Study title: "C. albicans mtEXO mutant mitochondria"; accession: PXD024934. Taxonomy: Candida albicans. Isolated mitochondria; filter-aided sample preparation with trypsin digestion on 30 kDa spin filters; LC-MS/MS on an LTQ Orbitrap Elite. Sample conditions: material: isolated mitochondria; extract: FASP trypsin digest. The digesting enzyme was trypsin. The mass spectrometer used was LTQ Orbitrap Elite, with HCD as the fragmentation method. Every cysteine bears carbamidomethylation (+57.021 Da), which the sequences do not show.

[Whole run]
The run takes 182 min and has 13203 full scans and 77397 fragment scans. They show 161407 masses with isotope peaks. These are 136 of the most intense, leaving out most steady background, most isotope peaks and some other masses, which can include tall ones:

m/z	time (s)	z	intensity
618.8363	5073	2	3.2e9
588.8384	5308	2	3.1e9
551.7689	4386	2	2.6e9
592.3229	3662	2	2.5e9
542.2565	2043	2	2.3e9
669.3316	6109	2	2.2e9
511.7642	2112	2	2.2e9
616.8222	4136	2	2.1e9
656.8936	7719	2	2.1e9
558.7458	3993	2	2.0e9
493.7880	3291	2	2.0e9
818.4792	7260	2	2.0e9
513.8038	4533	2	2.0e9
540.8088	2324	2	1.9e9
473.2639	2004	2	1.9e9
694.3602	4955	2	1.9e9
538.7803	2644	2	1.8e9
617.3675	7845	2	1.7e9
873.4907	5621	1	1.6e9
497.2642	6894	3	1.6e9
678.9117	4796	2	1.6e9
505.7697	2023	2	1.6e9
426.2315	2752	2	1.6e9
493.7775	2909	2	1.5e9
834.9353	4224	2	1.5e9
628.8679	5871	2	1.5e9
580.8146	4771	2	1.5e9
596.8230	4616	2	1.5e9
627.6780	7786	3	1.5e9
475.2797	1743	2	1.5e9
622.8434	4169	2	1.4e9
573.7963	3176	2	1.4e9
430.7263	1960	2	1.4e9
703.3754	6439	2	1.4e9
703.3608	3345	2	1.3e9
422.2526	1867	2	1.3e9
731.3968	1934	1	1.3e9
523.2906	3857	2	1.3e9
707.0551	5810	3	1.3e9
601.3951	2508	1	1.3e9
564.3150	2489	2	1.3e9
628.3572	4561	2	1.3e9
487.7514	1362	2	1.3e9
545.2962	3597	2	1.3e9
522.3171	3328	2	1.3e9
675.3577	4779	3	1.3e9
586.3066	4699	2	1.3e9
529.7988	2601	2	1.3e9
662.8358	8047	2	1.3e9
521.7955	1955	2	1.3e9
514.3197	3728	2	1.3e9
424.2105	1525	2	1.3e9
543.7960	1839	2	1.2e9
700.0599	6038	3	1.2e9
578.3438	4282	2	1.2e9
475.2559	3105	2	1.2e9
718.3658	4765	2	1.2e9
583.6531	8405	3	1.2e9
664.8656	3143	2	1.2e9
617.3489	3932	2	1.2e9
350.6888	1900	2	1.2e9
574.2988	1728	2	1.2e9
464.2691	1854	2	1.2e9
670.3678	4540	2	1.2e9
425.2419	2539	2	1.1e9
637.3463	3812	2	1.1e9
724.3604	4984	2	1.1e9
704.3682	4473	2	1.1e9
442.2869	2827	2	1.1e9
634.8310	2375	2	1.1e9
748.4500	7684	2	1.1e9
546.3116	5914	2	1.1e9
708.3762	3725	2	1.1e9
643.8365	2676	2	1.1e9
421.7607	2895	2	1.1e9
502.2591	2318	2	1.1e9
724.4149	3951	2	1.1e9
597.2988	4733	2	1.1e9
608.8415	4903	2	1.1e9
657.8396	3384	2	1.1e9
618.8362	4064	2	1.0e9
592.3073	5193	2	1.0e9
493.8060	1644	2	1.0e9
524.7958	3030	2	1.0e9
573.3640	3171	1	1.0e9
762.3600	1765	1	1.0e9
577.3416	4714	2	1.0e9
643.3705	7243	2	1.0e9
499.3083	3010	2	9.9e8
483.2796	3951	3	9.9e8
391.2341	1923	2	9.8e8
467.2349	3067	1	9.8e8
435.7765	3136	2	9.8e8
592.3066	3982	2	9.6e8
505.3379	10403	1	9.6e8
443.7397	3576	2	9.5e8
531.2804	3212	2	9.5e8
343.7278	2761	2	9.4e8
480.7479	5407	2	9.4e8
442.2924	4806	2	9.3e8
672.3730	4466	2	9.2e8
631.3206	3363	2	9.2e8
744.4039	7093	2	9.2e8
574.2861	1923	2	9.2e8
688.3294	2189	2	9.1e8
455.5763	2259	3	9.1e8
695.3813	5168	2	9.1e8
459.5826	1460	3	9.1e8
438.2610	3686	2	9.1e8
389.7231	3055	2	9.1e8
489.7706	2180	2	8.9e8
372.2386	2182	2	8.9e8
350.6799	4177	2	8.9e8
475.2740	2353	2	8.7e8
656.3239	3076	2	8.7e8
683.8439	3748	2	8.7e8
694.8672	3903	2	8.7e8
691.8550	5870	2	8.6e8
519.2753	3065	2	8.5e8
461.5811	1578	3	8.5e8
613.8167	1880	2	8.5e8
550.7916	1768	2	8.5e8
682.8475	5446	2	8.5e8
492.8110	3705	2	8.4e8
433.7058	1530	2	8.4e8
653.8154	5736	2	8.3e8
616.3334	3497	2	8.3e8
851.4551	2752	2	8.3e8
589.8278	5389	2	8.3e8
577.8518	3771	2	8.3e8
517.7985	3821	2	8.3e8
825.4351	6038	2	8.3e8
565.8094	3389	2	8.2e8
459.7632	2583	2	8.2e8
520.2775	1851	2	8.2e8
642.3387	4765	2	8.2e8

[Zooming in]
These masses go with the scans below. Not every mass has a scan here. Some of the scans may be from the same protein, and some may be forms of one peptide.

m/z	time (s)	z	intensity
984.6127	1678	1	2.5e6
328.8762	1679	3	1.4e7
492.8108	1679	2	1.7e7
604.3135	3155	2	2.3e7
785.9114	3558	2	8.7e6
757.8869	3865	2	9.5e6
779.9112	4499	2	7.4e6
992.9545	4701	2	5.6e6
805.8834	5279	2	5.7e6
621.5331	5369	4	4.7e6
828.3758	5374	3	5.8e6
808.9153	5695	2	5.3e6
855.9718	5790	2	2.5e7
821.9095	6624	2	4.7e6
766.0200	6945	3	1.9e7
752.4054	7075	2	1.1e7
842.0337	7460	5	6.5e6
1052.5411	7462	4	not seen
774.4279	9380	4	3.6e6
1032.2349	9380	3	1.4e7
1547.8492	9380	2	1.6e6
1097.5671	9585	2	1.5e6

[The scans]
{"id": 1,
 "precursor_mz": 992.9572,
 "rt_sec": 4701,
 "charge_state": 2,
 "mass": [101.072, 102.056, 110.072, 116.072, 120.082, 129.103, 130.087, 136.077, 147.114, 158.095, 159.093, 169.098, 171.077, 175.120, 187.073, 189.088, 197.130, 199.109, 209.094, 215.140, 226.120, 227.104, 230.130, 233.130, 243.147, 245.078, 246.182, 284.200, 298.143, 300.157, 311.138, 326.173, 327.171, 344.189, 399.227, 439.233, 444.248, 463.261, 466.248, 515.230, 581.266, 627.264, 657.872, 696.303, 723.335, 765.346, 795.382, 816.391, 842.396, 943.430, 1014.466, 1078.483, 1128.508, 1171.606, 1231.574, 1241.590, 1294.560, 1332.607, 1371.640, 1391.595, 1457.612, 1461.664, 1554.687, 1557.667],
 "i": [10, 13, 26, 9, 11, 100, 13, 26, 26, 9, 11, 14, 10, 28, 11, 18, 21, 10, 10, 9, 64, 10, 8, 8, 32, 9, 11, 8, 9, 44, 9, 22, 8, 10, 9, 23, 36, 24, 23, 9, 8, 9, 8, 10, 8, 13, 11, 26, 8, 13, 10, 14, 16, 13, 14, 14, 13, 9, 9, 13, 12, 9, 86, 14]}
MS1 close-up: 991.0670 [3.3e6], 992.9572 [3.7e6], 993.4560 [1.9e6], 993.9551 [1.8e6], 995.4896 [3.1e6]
Likeliest peptide: STNKPYTDFDYVDTYR
Probability: 99%
Ion assignments: 1554.687 y12, 175.120 y1, 136.077 imm(Y), 816.391 y6, 439.233 y3, 189.088 b2, 1078.483 y8, 1294.560 y10, 1457.612 y11, 120.082 imm(F), 171.077 b2-H2O, 158.095 y1-NH3

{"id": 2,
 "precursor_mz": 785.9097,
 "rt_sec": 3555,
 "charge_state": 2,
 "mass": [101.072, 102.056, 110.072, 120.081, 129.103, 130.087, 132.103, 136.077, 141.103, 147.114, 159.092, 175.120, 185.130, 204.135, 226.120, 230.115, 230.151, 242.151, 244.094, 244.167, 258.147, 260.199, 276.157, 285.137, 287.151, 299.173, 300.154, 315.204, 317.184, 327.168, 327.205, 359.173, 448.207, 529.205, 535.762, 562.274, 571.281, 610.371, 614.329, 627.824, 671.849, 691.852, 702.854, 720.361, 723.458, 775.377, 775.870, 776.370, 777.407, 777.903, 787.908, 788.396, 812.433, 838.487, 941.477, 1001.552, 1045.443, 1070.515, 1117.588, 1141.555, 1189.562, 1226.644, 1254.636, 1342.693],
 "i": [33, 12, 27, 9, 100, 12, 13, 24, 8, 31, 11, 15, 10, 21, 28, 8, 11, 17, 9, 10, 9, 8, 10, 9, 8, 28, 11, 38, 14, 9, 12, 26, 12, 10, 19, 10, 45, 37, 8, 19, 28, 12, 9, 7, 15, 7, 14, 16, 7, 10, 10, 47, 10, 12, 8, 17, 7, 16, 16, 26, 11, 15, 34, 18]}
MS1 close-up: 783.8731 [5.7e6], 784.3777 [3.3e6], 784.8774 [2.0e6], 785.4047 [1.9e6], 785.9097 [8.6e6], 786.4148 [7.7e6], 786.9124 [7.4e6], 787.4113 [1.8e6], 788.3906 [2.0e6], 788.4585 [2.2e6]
Likeliest peptide: KRPTAEEEEALQGL
Probability: 99%
Ion assignments: 571.281 b10 2+, 1254.636 b11, 101.072 imm(Q), 299.173 y3-H2O, 1141.555 b10, 535.762 b9 2+, 627.824 b11 2+, 1070.515 b9, 1226.644 a11, 317.184 y3, 132.103 y1, 102.056 imm(E), 691.852 b12 2+, 1189.562 y11, 300.154 y3-NH3, 562.274 b10-H2O 2+, 812.433 b7, 941.477 b8, 720.361 b13 2+

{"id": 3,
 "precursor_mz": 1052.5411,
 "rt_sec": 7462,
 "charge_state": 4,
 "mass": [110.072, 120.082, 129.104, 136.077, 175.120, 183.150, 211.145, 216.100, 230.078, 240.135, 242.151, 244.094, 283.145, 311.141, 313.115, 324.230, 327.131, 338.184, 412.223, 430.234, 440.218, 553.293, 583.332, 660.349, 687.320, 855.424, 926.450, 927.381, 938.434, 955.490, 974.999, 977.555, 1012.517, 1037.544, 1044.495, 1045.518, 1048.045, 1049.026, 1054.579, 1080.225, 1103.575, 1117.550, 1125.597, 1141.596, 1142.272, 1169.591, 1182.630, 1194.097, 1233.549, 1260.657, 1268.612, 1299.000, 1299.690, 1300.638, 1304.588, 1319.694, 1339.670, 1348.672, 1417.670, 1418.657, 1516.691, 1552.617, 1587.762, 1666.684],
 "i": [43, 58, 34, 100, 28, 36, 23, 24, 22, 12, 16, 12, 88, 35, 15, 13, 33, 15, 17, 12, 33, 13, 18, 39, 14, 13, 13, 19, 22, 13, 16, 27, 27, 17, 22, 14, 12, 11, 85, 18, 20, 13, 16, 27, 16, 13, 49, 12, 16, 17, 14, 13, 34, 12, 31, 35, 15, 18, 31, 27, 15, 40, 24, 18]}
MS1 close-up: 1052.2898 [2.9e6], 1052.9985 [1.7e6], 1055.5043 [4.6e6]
Likeliest peptide: YFTNEELAELHQEDSTSEKPIVVIIHGLGGGSHESLIR selected as M+2
Probability: 55%
Competing matches: anything else (prob. 45%)
Ion assignments: 136.077 imm(Y), 283.145 a2, 120.082 imm(F), 1182.630 y12, 110.072 imm(H), 660.349 y13 2+, 311.141 b2, 1319.694 y13, 175.120 y1, 1012.517 y10, 977.555 y19 2+, 1103.575 y31 3+, 412.223 y7-H2O 2+, 1125.597 y11, 1299.000 y36 3+, 955.490 y9

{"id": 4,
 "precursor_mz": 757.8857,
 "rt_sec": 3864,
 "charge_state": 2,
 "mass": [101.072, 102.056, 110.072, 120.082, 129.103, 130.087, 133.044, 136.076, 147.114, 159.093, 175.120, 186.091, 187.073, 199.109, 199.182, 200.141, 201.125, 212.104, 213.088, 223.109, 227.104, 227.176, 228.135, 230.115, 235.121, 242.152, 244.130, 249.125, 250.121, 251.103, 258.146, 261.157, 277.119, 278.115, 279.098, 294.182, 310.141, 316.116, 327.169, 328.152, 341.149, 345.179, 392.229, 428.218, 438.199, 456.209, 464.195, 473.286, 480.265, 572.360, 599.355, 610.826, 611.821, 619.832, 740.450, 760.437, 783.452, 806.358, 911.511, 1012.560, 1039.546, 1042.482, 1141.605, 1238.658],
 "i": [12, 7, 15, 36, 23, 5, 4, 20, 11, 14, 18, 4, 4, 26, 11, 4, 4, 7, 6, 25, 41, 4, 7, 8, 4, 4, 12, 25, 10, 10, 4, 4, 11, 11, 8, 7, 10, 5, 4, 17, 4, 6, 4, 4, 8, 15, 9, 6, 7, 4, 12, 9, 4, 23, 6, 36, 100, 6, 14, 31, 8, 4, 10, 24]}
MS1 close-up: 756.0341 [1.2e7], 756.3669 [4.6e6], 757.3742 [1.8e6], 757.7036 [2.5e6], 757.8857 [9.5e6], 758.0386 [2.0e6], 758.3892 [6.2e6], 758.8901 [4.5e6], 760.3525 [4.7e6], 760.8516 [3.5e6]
Likeliest peptide: FEPETQPNVNALR
Probability: 99%
Ion assignments: 783.452 y7, 120.082 imm(F), 1012.560 y9, 249.125 a2, 1238.658 y11, 619.832 y11 2+, 175.120 y1, 328.152 internal PET, 456.209 internal PETQ, 911.511 y8, 101.072 imm(Q), 277.119 b2, 1141.605 y10, 310.141 internal PET-H2O, 610.826 y11-H2O 2+, 102.056 imm(E), 473.286 y4, 392.229 y7 2+, 1042.482 b9, 572.360 y5, 327.169 internal TQP

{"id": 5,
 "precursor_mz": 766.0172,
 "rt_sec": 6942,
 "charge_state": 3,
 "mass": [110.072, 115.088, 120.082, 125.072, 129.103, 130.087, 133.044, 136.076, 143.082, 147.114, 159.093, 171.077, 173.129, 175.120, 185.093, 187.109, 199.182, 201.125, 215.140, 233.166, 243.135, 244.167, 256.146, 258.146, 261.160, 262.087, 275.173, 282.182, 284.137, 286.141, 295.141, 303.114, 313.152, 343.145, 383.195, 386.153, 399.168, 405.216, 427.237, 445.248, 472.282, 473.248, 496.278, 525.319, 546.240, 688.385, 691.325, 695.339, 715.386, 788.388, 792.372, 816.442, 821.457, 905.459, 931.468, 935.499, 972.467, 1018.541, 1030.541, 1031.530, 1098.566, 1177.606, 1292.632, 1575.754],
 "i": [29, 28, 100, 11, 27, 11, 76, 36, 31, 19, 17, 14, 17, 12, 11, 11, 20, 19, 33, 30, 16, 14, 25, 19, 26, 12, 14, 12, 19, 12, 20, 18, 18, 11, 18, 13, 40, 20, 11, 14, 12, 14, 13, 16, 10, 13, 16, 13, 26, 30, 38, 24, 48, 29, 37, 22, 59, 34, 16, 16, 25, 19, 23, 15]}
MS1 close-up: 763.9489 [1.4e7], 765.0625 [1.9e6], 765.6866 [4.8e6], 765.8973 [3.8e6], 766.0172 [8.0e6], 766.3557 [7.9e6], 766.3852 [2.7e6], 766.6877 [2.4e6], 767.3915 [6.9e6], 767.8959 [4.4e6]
Likeliest peptide: AACTVGCPWDFVDGAYHLQK selected as M+1
Probability: 99%
Ion assignments: 120.082 imm(F), 133.044 imm(C(cam)), 399.168 internal PWD, 931.468 y8, 136.076 imm(Y), 143.082 b2, 788.388 y13 2+, 110.072 imm(H), 115.088 a2, 129.103 y1-H2O, 816.442 y7, 1292.632 y11, 1177.606 y10, 258.146 y2-NH3, 147.114 y1, 303.114 b3, 159.093 imm(W), 525.319 y4, 1030.541 y9, 1575.754 y13, 275.173 y2, 386.153 b4-H2O, 688.385 y5, 130.087 y1-NH3, 125.072 b2-H2O, 546.240 internal PWDF

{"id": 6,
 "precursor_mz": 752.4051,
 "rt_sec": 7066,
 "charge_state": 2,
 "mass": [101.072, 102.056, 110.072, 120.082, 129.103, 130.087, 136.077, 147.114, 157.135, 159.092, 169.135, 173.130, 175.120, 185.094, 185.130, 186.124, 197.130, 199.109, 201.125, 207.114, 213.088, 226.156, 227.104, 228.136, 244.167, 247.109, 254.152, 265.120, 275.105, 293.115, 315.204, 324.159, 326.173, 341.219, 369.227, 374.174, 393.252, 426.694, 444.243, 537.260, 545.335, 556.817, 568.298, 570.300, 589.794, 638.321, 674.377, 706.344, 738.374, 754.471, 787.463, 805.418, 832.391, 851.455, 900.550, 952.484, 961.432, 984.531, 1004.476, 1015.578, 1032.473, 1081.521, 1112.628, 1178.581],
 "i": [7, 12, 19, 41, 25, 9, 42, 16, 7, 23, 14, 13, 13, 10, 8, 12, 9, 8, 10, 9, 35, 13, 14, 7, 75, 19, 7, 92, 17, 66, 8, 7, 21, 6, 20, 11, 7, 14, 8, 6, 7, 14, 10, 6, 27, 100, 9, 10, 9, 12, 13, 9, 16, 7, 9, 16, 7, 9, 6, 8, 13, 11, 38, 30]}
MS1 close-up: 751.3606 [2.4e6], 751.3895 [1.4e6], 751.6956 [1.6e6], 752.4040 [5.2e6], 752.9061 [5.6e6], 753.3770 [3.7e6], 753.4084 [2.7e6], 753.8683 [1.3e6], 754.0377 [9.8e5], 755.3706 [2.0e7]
Likeliest peptide: EYVPDILETSLPK
Probability: 99%
Ion assignments: 265.120 a2, 244.167 y2, 293.115 b2, 136.077 imm(Y), 1112.628 y10, 129.103 y1-H2O, 326.173 internal PDI, 275.105 b2-H2O, 147.114 y1, 556.817 y10 2+, 226.156 y2-H2O, 787.463 y7, 102.056 a1, 374.174 b3-H2O, 568.298 internal PDILE, 130.087 y1-NH3, 674.377 y6, 900.550 y8, 1015.578 y9, 545.335 y5

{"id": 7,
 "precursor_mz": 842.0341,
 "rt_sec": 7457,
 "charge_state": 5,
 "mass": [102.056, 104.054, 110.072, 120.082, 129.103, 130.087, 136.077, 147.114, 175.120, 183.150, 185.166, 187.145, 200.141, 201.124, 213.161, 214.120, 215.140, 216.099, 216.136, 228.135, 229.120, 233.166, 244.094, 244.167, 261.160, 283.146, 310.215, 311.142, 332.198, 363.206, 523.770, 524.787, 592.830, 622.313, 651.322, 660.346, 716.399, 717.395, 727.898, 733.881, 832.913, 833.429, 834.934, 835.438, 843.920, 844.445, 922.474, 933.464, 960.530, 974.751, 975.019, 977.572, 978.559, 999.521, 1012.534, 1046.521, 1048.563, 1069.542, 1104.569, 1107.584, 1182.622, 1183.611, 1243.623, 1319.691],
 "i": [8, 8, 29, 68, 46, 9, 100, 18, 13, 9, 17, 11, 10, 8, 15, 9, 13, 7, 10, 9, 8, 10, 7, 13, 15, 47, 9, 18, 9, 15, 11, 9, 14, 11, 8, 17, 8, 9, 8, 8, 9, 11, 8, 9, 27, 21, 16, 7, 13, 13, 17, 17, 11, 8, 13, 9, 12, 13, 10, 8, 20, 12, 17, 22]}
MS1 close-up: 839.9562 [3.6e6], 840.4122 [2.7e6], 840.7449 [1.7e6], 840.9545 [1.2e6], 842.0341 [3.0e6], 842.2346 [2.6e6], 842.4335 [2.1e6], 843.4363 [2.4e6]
Likeliest peptide: YFTNEELAELHQEDSTSEKPIVVIIHGLGGGSHESLIR selected as M+1
Probability: 55%
Competing matches: anything else (prob. 45%)
Ion assignments: 136.077 imm(Y), 120.082 imm(F), 283.146 a2, 110.072 imm(H), 1319.691 y13, 1182.622 y12, 311.142 b2, 660.346 y13 2+, 977.572 y19 2+, 175.120 y1, 1012.534 y10, 228.135 internal GLG, 310.215 internal PIV, 102.056 imm(E)

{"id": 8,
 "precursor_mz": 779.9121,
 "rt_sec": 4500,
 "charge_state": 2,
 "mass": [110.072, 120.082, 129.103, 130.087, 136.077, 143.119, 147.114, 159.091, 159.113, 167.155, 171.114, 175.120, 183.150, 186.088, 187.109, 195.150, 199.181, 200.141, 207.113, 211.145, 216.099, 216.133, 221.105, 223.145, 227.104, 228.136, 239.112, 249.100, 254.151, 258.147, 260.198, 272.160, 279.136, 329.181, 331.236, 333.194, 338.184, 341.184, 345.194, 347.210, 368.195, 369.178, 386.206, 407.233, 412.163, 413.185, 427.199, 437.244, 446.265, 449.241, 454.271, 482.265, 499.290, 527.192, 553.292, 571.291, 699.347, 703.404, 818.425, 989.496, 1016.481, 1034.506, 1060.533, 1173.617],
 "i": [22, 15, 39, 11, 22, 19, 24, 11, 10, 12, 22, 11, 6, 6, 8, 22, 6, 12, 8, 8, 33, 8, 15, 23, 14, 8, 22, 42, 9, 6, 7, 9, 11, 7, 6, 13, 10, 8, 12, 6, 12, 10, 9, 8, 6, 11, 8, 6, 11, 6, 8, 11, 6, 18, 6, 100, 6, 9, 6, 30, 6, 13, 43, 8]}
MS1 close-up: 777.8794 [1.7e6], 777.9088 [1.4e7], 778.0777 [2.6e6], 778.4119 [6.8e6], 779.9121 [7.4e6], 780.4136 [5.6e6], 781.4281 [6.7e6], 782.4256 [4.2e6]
Likeliest peptide: GLTNIAGNDTGVDAIK
Probability: 99%
Ion assignments: 1060.533 y11, 129.103 y1-H2O, 989.496 y10, 147.114 y1, 171.114 b2, 143.119 a2, 368.195 b4-H2O, 482.265 b5-NH3, 130.087 y1-NH3, 446.265 y4, 369.178 b4-NH3, 272.160 b3, 254.151 b3-H2O, 386.206 b4, 703.404 y7, 1173.617 y12, 260.198 y2, 818.425 y8, 499.290 b5, 331.236 y3, 258.147 internal TGV

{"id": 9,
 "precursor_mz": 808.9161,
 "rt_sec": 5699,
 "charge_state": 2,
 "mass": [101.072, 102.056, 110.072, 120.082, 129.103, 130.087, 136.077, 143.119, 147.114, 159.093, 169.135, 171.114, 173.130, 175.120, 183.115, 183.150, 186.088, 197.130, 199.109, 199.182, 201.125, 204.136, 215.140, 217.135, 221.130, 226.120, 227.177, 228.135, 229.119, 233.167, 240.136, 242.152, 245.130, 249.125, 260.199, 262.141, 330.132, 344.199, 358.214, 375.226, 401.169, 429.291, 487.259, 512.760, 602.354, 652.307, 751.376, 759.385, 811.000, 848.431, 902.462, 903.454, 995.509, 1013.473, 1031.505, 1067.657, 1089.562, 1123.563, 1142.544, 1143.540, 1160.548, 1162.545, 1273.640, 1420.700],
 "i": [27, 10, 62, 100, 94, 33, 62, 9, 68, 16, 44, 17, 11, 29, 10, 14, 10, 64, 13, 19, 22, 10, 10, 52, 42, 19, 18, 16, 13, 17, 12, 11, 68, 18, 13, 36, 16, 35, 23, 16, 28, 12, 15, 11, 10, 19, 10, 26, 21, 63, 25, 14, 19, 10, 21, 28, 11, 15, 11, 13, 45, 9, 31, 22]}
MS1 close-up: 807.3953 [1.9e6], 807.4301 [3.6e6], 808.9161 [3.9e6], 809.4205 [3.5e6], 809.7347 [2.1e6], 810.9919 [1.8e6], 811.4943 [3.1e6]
Likeliest peptide: VPFIEEGNENLIDK
Probability: 99%
Ion assignments: 120.082 imm(F), 129.103 y1-H2O, 147.114 y1, 197.130 b2, 1160.548 y10, 169.135 a2, 262.141 y2, 344.199 b3, 130.087 y1-NH3, 1273.640 y11, 759.385 y13 2+, 902.462 y8, 358.214 internal PFI, 1420.700 y12, 1031.505 y9, 375.226 y3, 487.259 internal PFIE, 1143.540 y10-H2O isotope, 1142.544 y10-H2O, 102.056 imm(E), 602.354 y5

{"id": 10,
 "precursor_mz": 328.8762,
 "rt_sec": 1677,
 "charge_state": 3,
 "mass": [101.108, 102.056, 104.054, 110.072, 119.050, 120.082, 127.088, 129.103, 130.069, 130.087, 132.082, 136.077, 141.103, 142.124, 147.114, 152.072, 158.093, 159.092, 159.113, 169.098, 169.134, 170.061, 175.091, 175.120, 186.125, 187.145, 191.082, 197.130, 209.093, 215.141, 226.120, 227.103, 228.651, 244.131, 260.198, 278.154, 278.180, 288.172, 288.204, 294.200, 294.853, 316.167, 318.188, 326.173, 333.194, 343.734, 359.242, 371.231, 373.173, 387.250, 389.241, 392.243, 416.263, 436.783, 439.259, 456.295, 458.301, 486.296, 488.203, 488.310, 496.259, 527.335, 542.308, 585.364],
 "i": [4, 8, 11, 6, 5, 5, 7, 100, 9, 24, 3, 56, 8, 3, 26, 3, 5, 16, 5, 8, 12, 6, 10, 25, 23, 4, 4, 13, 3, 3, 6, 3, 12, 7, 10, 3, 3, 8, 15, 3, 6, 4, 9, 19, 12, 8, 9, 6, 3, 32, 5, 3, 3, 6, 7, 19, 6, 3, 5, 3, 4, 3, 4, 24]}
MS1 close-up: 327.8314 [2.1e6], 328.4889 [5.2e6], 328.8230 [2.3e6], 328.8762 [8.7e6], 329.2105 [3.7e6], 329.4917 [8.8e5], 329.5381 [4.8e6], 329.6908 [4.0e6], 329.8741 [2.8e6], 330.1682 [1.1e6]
Likeliest peptide: ITGKPVELK
Probability: 99%
Ion assignments: 129.103 y1-H2O, 147.114 y1, 130.087 y1-NH3, 585.364 y5, 197.130 b2-H2O, 260.198 y2, 102.056 imm(E), 371.231 y3-H2O, 389.241 y3, 187.145 a2, 101.108 imm(K), 488.310 y4, 215.141 b2

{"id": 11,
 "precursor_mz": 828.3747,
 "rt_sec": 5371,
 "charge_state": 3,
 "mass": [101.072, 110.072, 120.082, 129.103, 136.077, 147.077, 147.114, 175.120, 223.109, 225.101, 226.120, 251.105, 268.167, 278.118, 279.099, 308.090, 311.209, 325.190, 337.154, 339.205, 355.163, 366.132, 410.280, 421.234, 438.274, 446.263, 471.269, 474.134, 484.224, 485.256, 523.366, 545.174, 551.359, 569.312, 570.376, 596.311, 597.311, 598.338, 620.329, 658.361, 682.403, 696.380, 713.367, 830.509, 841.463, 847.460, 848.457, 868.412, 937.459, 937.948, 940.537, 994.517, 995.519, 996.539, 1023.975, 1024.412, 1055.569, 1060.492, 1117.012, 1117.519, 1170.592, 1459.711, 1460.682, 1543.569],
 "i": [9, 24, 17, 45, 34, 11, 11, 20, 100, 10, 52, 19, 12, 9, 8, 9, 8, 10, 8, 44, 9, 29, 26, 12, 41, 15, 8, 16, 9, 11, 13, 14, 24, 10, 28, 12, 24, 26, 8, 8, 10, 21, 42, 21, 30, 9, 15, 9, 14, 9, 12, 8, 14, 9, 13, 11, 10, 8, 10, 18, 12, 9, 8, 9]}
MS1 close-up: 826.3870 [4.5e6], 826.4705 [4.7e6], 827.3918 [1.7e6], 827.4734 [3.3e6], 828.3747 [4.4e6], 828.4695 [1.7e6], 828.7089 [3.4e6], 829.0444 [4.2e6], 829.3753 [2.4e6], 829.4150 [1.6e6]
Likeliest peptide: SYDASSHFESTTDDVKDIYFR
Probability: 99%
Ion assignments: 223.109 a2, 713.367 y5, 136.077 imm(Y), 841.463 y6, 366.132 b3, 598.338 y4, 110.072 imm(H), 175.120 y1, 251.105 b2, 1117.519 y19 2+ isotope, 120.082 imm(F), 1023.975 y17 2+, 421.234 y6 2+, 940.537 y7, 1170.592 y9, 485.256 y3, 1024.412 b9, 1117.012 y19 2+, 1055.569 y8, 225.101 internal SH, 868.412 y14 2+, 1459.711 y12, 1543.569 b14, 279.099 internal YD

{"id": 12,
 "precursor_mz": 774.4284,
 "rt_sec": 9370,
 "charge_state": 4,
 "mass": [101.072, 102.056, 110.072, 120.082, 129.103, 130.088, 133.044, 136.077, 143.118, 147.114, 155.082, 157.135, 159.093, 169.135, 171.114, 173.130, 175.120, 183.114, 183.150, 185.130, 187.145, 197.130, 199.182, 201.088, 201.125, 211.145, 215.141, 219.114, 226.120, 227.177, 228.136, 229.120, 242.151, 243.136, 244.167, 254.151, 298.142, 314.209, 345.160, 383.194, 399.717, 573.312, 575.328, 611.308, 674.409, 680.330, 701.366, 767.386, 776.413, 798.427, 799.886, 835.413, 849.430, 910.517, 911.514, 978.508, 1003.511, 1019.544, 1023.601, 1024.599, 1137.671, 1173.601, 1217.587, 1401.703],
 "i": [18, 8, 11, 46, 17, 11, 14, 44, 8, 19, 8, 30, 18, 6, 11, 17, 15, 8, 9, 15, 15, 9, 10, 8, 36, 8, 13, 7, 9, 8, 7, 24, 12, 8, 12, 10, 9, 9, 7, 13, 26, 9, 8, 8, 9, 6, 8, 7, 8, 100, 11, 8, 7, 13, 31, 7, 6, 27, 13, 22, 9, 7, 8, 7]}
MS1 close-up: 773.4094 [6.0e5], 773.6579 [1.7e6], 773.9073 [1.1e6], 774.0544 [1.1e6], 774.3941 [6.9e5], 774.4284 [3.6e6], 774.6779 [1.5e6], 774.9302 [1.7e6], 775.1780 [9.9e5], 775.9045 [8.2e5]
Likeliest peptide: AICILDHPVPGVELDSLQLIIPQNQVGR
Probability: 90%
Ion assignments: 798.427 y7, 911.514 y8, 157.135 a2, 1019.544 b9, 399.717 y7 2+, 1024.599 y9, 101.072 imm(Q), 185.130 b2, 175.120 y1, 133.044 imm(C(cam)), 383.194 internal PGVE, 110.072 imm(H), 254.151 internal VPG, 1137.671 y10, 573.312 y5, 611.308 internal PGVELD, 102.056 imm(E), 701.366 y6, 345.160 b3, 1173.601 b11, 1401.703 b13

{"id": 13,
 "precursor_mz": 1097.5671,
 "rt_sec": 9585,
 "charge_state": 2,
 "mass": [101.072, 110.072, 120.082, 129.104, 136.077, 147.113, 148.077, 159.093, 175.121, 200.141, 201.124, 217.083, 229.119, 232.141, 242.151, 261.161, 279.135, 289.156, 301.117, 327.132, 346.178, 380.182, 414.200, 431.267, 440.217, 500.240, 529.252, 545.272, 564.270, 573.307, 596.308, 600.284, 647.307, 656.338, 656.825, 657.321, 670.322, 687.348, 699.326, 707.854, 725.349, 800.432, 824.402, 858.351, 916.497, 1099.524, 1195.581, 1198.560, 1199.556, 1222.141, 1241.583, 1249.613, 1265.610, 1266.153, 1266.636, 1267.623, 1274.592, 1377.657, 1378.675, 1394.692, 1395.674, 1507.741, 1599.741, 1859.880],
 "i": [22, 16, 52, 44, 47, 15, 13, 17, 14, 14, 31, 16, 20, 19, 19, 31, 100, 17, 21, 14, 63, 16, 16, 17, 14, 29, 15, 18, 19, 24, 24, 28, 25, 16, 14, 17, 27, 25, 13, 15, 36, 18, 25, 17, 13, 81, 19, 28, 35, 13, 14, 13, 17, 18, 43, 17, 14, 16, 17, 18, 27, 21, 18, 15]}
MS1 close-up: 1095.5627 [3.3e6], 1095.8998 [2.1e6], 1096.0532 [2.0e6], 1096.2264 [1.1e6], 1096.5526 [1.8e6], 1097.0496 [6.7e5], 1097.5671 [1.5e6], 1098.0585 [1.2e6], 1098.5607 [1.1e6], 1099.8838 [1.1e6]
Likeliest peptide: unknown

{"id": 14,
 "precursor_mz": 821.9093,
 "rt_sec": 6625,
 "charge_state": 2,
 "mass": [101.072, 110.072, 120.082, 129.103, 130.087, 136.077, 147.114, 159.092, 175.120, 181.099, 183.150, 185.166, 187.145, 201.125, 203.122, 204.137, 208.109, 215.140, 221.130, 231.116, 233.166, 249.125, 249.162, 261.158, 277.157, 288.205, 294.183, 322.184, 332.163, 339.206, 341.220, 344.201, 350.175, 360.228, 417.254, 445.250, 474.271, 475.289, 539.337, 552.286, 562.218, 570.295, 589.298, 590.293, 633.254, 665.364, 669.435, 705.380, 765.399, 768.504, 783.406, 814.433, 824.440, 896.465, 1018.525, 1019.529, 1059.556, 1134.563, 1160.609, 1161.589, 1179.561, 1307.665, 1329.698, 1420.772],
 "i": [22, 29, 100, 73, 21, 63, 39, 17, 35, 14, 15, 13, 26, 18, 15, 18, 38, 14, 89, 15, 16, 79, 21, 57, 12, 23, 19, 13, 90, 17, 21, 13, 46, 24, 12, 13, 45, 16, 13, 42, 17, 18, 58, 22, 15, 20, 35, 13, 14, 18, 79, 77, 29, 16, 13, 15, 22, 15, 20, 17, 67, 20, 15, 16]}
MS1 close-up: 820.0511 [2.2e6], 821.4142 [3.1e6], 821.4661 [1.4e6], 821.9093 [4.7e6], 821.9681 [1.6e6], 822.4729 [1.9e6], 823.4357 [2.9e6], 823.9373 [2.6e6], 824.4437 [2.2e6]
Likeliest peptide: TFTLPSEDFETLNK selected as M+1
Probability: 90%
Ion assignments: 120.082 imm(F), 332.163 b3-H2O, 221.130 a2, 249.125 b2, 129.103 y1-H2O, 1179.561 y10, 261.158 y2, 350.175 b3, 147.114 y1, 130.087 y1-NH3, 475.289 y4, 231.116 b2-H2O, 445.250 b4-H2O

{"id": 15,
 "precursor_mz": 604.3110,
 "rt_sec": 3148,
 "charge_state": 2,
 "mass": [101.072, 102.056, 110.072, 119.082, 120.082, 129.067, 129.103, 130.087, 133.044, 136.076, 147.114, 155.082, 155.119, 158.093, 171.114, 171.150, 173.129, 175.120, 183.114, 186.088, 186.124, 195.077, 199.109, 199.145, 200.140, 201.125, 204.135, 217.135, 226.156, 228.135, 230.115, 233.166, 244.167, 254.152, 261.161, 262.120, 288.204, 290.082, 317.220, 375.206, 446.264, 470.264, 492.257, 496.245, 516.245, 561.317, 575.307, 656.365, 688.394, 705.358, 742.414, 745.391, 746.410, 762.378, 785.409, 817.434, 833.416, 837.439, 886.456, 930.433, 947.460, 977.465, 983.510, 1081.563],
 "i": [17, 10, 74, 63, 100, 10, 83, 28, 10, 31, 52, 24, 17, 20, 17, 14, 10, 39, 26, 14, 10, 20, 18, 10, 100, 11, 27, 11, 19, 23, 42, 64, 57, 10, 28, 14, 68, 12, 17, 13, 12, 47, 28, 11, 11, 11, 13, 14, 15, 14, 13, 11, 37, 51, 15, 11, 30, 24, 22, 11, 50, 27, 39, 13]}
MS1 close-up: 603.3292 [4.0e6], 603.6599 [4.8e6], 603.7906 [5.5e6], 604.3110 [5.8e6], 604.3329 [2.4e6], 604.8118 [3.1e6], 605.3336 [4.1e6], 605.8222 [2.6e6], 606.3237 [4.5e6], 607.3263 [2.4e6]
Likeliest peptide: LFNAGSTNDIR
Probability: 99%
Ion assignments: 120.082 imm(F), 288.204 y2, 233.166 a2, 762.378 y7, 947.460 y9, 175.120 y1, 833.416 y8, 261.161 b2, 158.093 y1-NH3, 705.358 y6, 375.206 b3, 930.433 y9-NH3

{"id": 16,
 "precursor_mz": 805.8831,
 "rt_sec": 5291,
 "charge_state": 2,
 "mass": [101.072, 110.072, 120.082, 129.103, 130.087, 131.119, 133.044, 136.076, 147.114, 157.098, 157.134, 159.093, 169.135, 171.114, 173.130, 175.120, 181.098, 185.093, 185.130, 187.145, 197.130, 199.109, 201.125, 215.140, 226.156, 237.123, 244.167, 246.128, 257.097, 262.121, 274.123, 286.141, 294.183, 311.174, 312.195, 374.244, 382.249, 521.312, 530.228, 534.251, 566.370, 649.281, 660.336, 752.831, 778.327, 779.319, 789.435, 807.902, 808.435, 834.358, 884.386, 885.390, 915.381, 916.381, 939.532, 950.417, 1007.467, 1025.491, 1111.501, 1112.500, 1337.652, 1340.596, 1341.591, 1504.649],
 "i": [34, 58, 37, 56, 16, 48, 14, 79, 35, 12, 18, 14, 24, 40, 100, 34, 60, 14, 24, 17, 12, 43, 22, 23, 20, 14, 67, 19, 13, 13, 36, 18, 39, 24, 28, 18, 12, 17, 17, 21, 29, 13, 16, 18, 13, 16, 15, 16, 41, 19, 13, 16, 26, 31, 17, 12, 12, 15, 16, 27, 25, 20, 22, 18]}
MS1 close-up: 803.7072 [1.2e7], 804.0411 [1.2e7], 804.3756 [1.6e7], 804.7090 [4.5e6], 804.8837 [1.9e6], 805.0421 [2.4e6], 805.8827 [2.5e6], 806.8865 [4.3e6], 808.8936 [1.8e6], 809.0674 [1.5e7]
Likeliest peptide: ICPSQFDENYLPK
Probability: 90%
Ion assignments: 136.076 imm(Y), 244.167 y2, 129.103 y1-H2O, 120.082 imm(F), 274.123 b2, 147.114 y1, 101.072 imm(Q), 1337.652 y11, 226.156 y2-H2O, 246.128 a2, 130.087 y1-NH3, 1025.491 y8, 133.044 imm(C(cam))

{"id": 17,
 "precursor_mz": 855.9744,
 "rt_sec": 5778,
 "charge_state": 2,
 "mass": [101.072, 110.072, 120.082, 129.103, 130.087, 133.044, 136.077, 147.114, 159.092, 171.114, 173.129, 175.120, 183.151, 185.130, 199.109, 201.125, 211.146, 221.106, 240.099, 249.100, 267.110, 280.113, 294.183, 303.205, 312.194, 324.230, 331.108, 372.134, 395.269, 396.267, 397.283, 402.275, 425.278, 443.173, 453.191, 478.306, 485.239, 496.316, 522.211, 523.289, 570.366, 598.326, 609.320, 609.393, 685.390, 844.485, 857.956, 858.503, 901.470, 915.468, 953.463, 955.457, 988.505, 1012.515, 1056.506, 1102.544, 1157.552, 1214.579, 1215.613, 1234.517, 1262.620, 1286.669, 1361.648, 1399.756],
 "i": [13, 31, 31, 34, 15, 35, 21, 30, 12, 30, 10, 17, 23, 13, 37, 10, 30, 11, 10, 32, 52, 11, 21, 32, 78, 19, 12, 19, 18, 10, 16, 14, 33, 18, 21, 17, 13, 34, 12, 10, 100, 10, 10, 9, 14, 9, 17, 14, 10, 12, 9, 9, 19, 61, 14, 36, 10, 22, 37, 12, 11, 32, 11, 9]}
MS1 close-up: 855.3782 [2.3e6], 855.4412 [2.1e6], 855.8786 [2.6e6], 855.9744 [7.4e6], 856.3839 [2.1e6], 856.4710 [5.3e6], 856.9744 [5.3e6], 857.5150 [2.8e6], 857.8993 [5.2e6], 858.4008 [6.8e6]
Likeliest peptide: TPLLALNSTDDPAVGVK
Probability: 99%
Ion assignments: 570.366 y6, 312.194 b3, 199.109 b2, 1102.544 y11, 129.103 y1-H2O, 496.316 b5, 425.278 b4, 303.205 y3, 1286.669 y13, 171.114 a2, 147.114 y1, 211.146 internal PL, 183.151 internal PL-CO, 294.183 b3-H2O, 988.505 y10, 324.230 internal PLL, 395.269 internal PLLA, 478.306 b5-H2O, 397.283 a4, 130.087 y1-NH3, 402.275 y4, 685.390 y7, 185.130 internal LA, 901.470 y9, 1399.756 y14

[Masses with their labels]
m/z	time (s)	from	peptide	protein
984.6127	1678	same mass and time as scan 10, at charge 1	ITGKPVELK	GDI1
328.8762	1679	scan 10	ITGKPVELK	GDI1
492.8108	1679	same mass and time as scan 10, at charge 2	ITGKPVELK	GDI1
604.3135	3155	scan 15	LFNAGSTNDIR	EHT1
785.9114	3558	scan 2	KRPTAEEEEALQGL	GDI1
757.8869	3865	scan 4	FEPETQPNVNALR	Uncharacterized protein (Q59WW1)
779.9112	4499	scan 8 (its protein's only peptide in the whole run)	GLTNIAGNDTGVDAIK	RCL1 (rests on one peptide)
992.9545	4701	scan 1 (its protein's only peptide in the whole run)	STNKPYTDFDYVDTYR	GCY1 (rests on one peptide)
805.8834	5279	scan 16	ICPSQFDENYLPK	Uncharacterized protein (Q59WW1)
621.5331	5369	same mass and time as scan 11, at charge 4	SYDASSHFESTTDDVKDIYFR	GDI1
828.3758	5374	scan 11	SYDASSHFESTTDDVKDIYFR	GDI1
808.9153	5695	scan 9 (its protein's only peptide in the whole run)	VPFIEEGNENLIDK	MRR1 (rests on one peptide)
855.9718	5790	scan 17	TPLLALNSTDDPAVGVK	EHT1
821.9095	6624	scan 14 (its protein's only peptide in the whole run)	TFTLPSEDFETLNK selected as M+1	GCY1 (rests on one peptide)
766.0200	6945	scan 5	AACTVGCPWDFVDGAYHLQK selected as M+1	EHT1
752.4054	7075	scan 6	EYVPDILETSLPK	Uncharacterized protein (Q59WW1)
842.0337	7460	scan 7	YFTNEELAELHQEDSTSEKPIVVIIHGLGGGSHESLIR selected as M+1 (uncertain)	EHT1, if the peptide is right
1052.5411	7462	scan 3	YFTNEELAELHQEDSTSEKPIVVIIHGLGGGSHESLIR selected as M+2 (uncertain)	EHT1, if the peptide is right
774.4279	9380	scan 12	AICILDHPVPGVELDSLQLIIPQNQVGR	GDI1
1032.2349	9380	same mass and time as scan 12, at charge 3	AICILDHPVPGVELDSLQLIIPQNQVGR	GDI1
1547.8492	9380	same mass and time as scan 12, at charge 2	AICILDHPVPGVELDSLQLIIPQNQVGR	GDI1
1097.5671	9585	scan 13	no label	-

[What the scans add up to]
- Scans 1 and 14: 2 peptides of Glycerol 2-dehydrogenase (NADP(+)) (GCY1, Q5ADT4). These scans cover residues 121-136 and 262-275 of its 295 residues.
- Scans 2, 10, 11 and 12: 4 peptides of Rab GDP dissociation inhibitor (GDI1, A0A1D8PFX8). These scans cover residues 304-331 and 406-449 of its 449 residues.
- Scans 4, 6 and 16: 3 peptides of Uncharacterized protein (CAALFM_C600900CA, Q59WW1). These scans cover residues 100-112, 123-135 and 285-297 of its 299 residues.
- Scans 5, 15 and 17: 3 peptides of Medium-chain fatty acid ethyl ester synthase/esterase (EHT1, A0A1D8PD05). These scans cover residues 200-210, 256-275 and 359-375 of its 425 residues. Scans 3 and 7 may belong here too.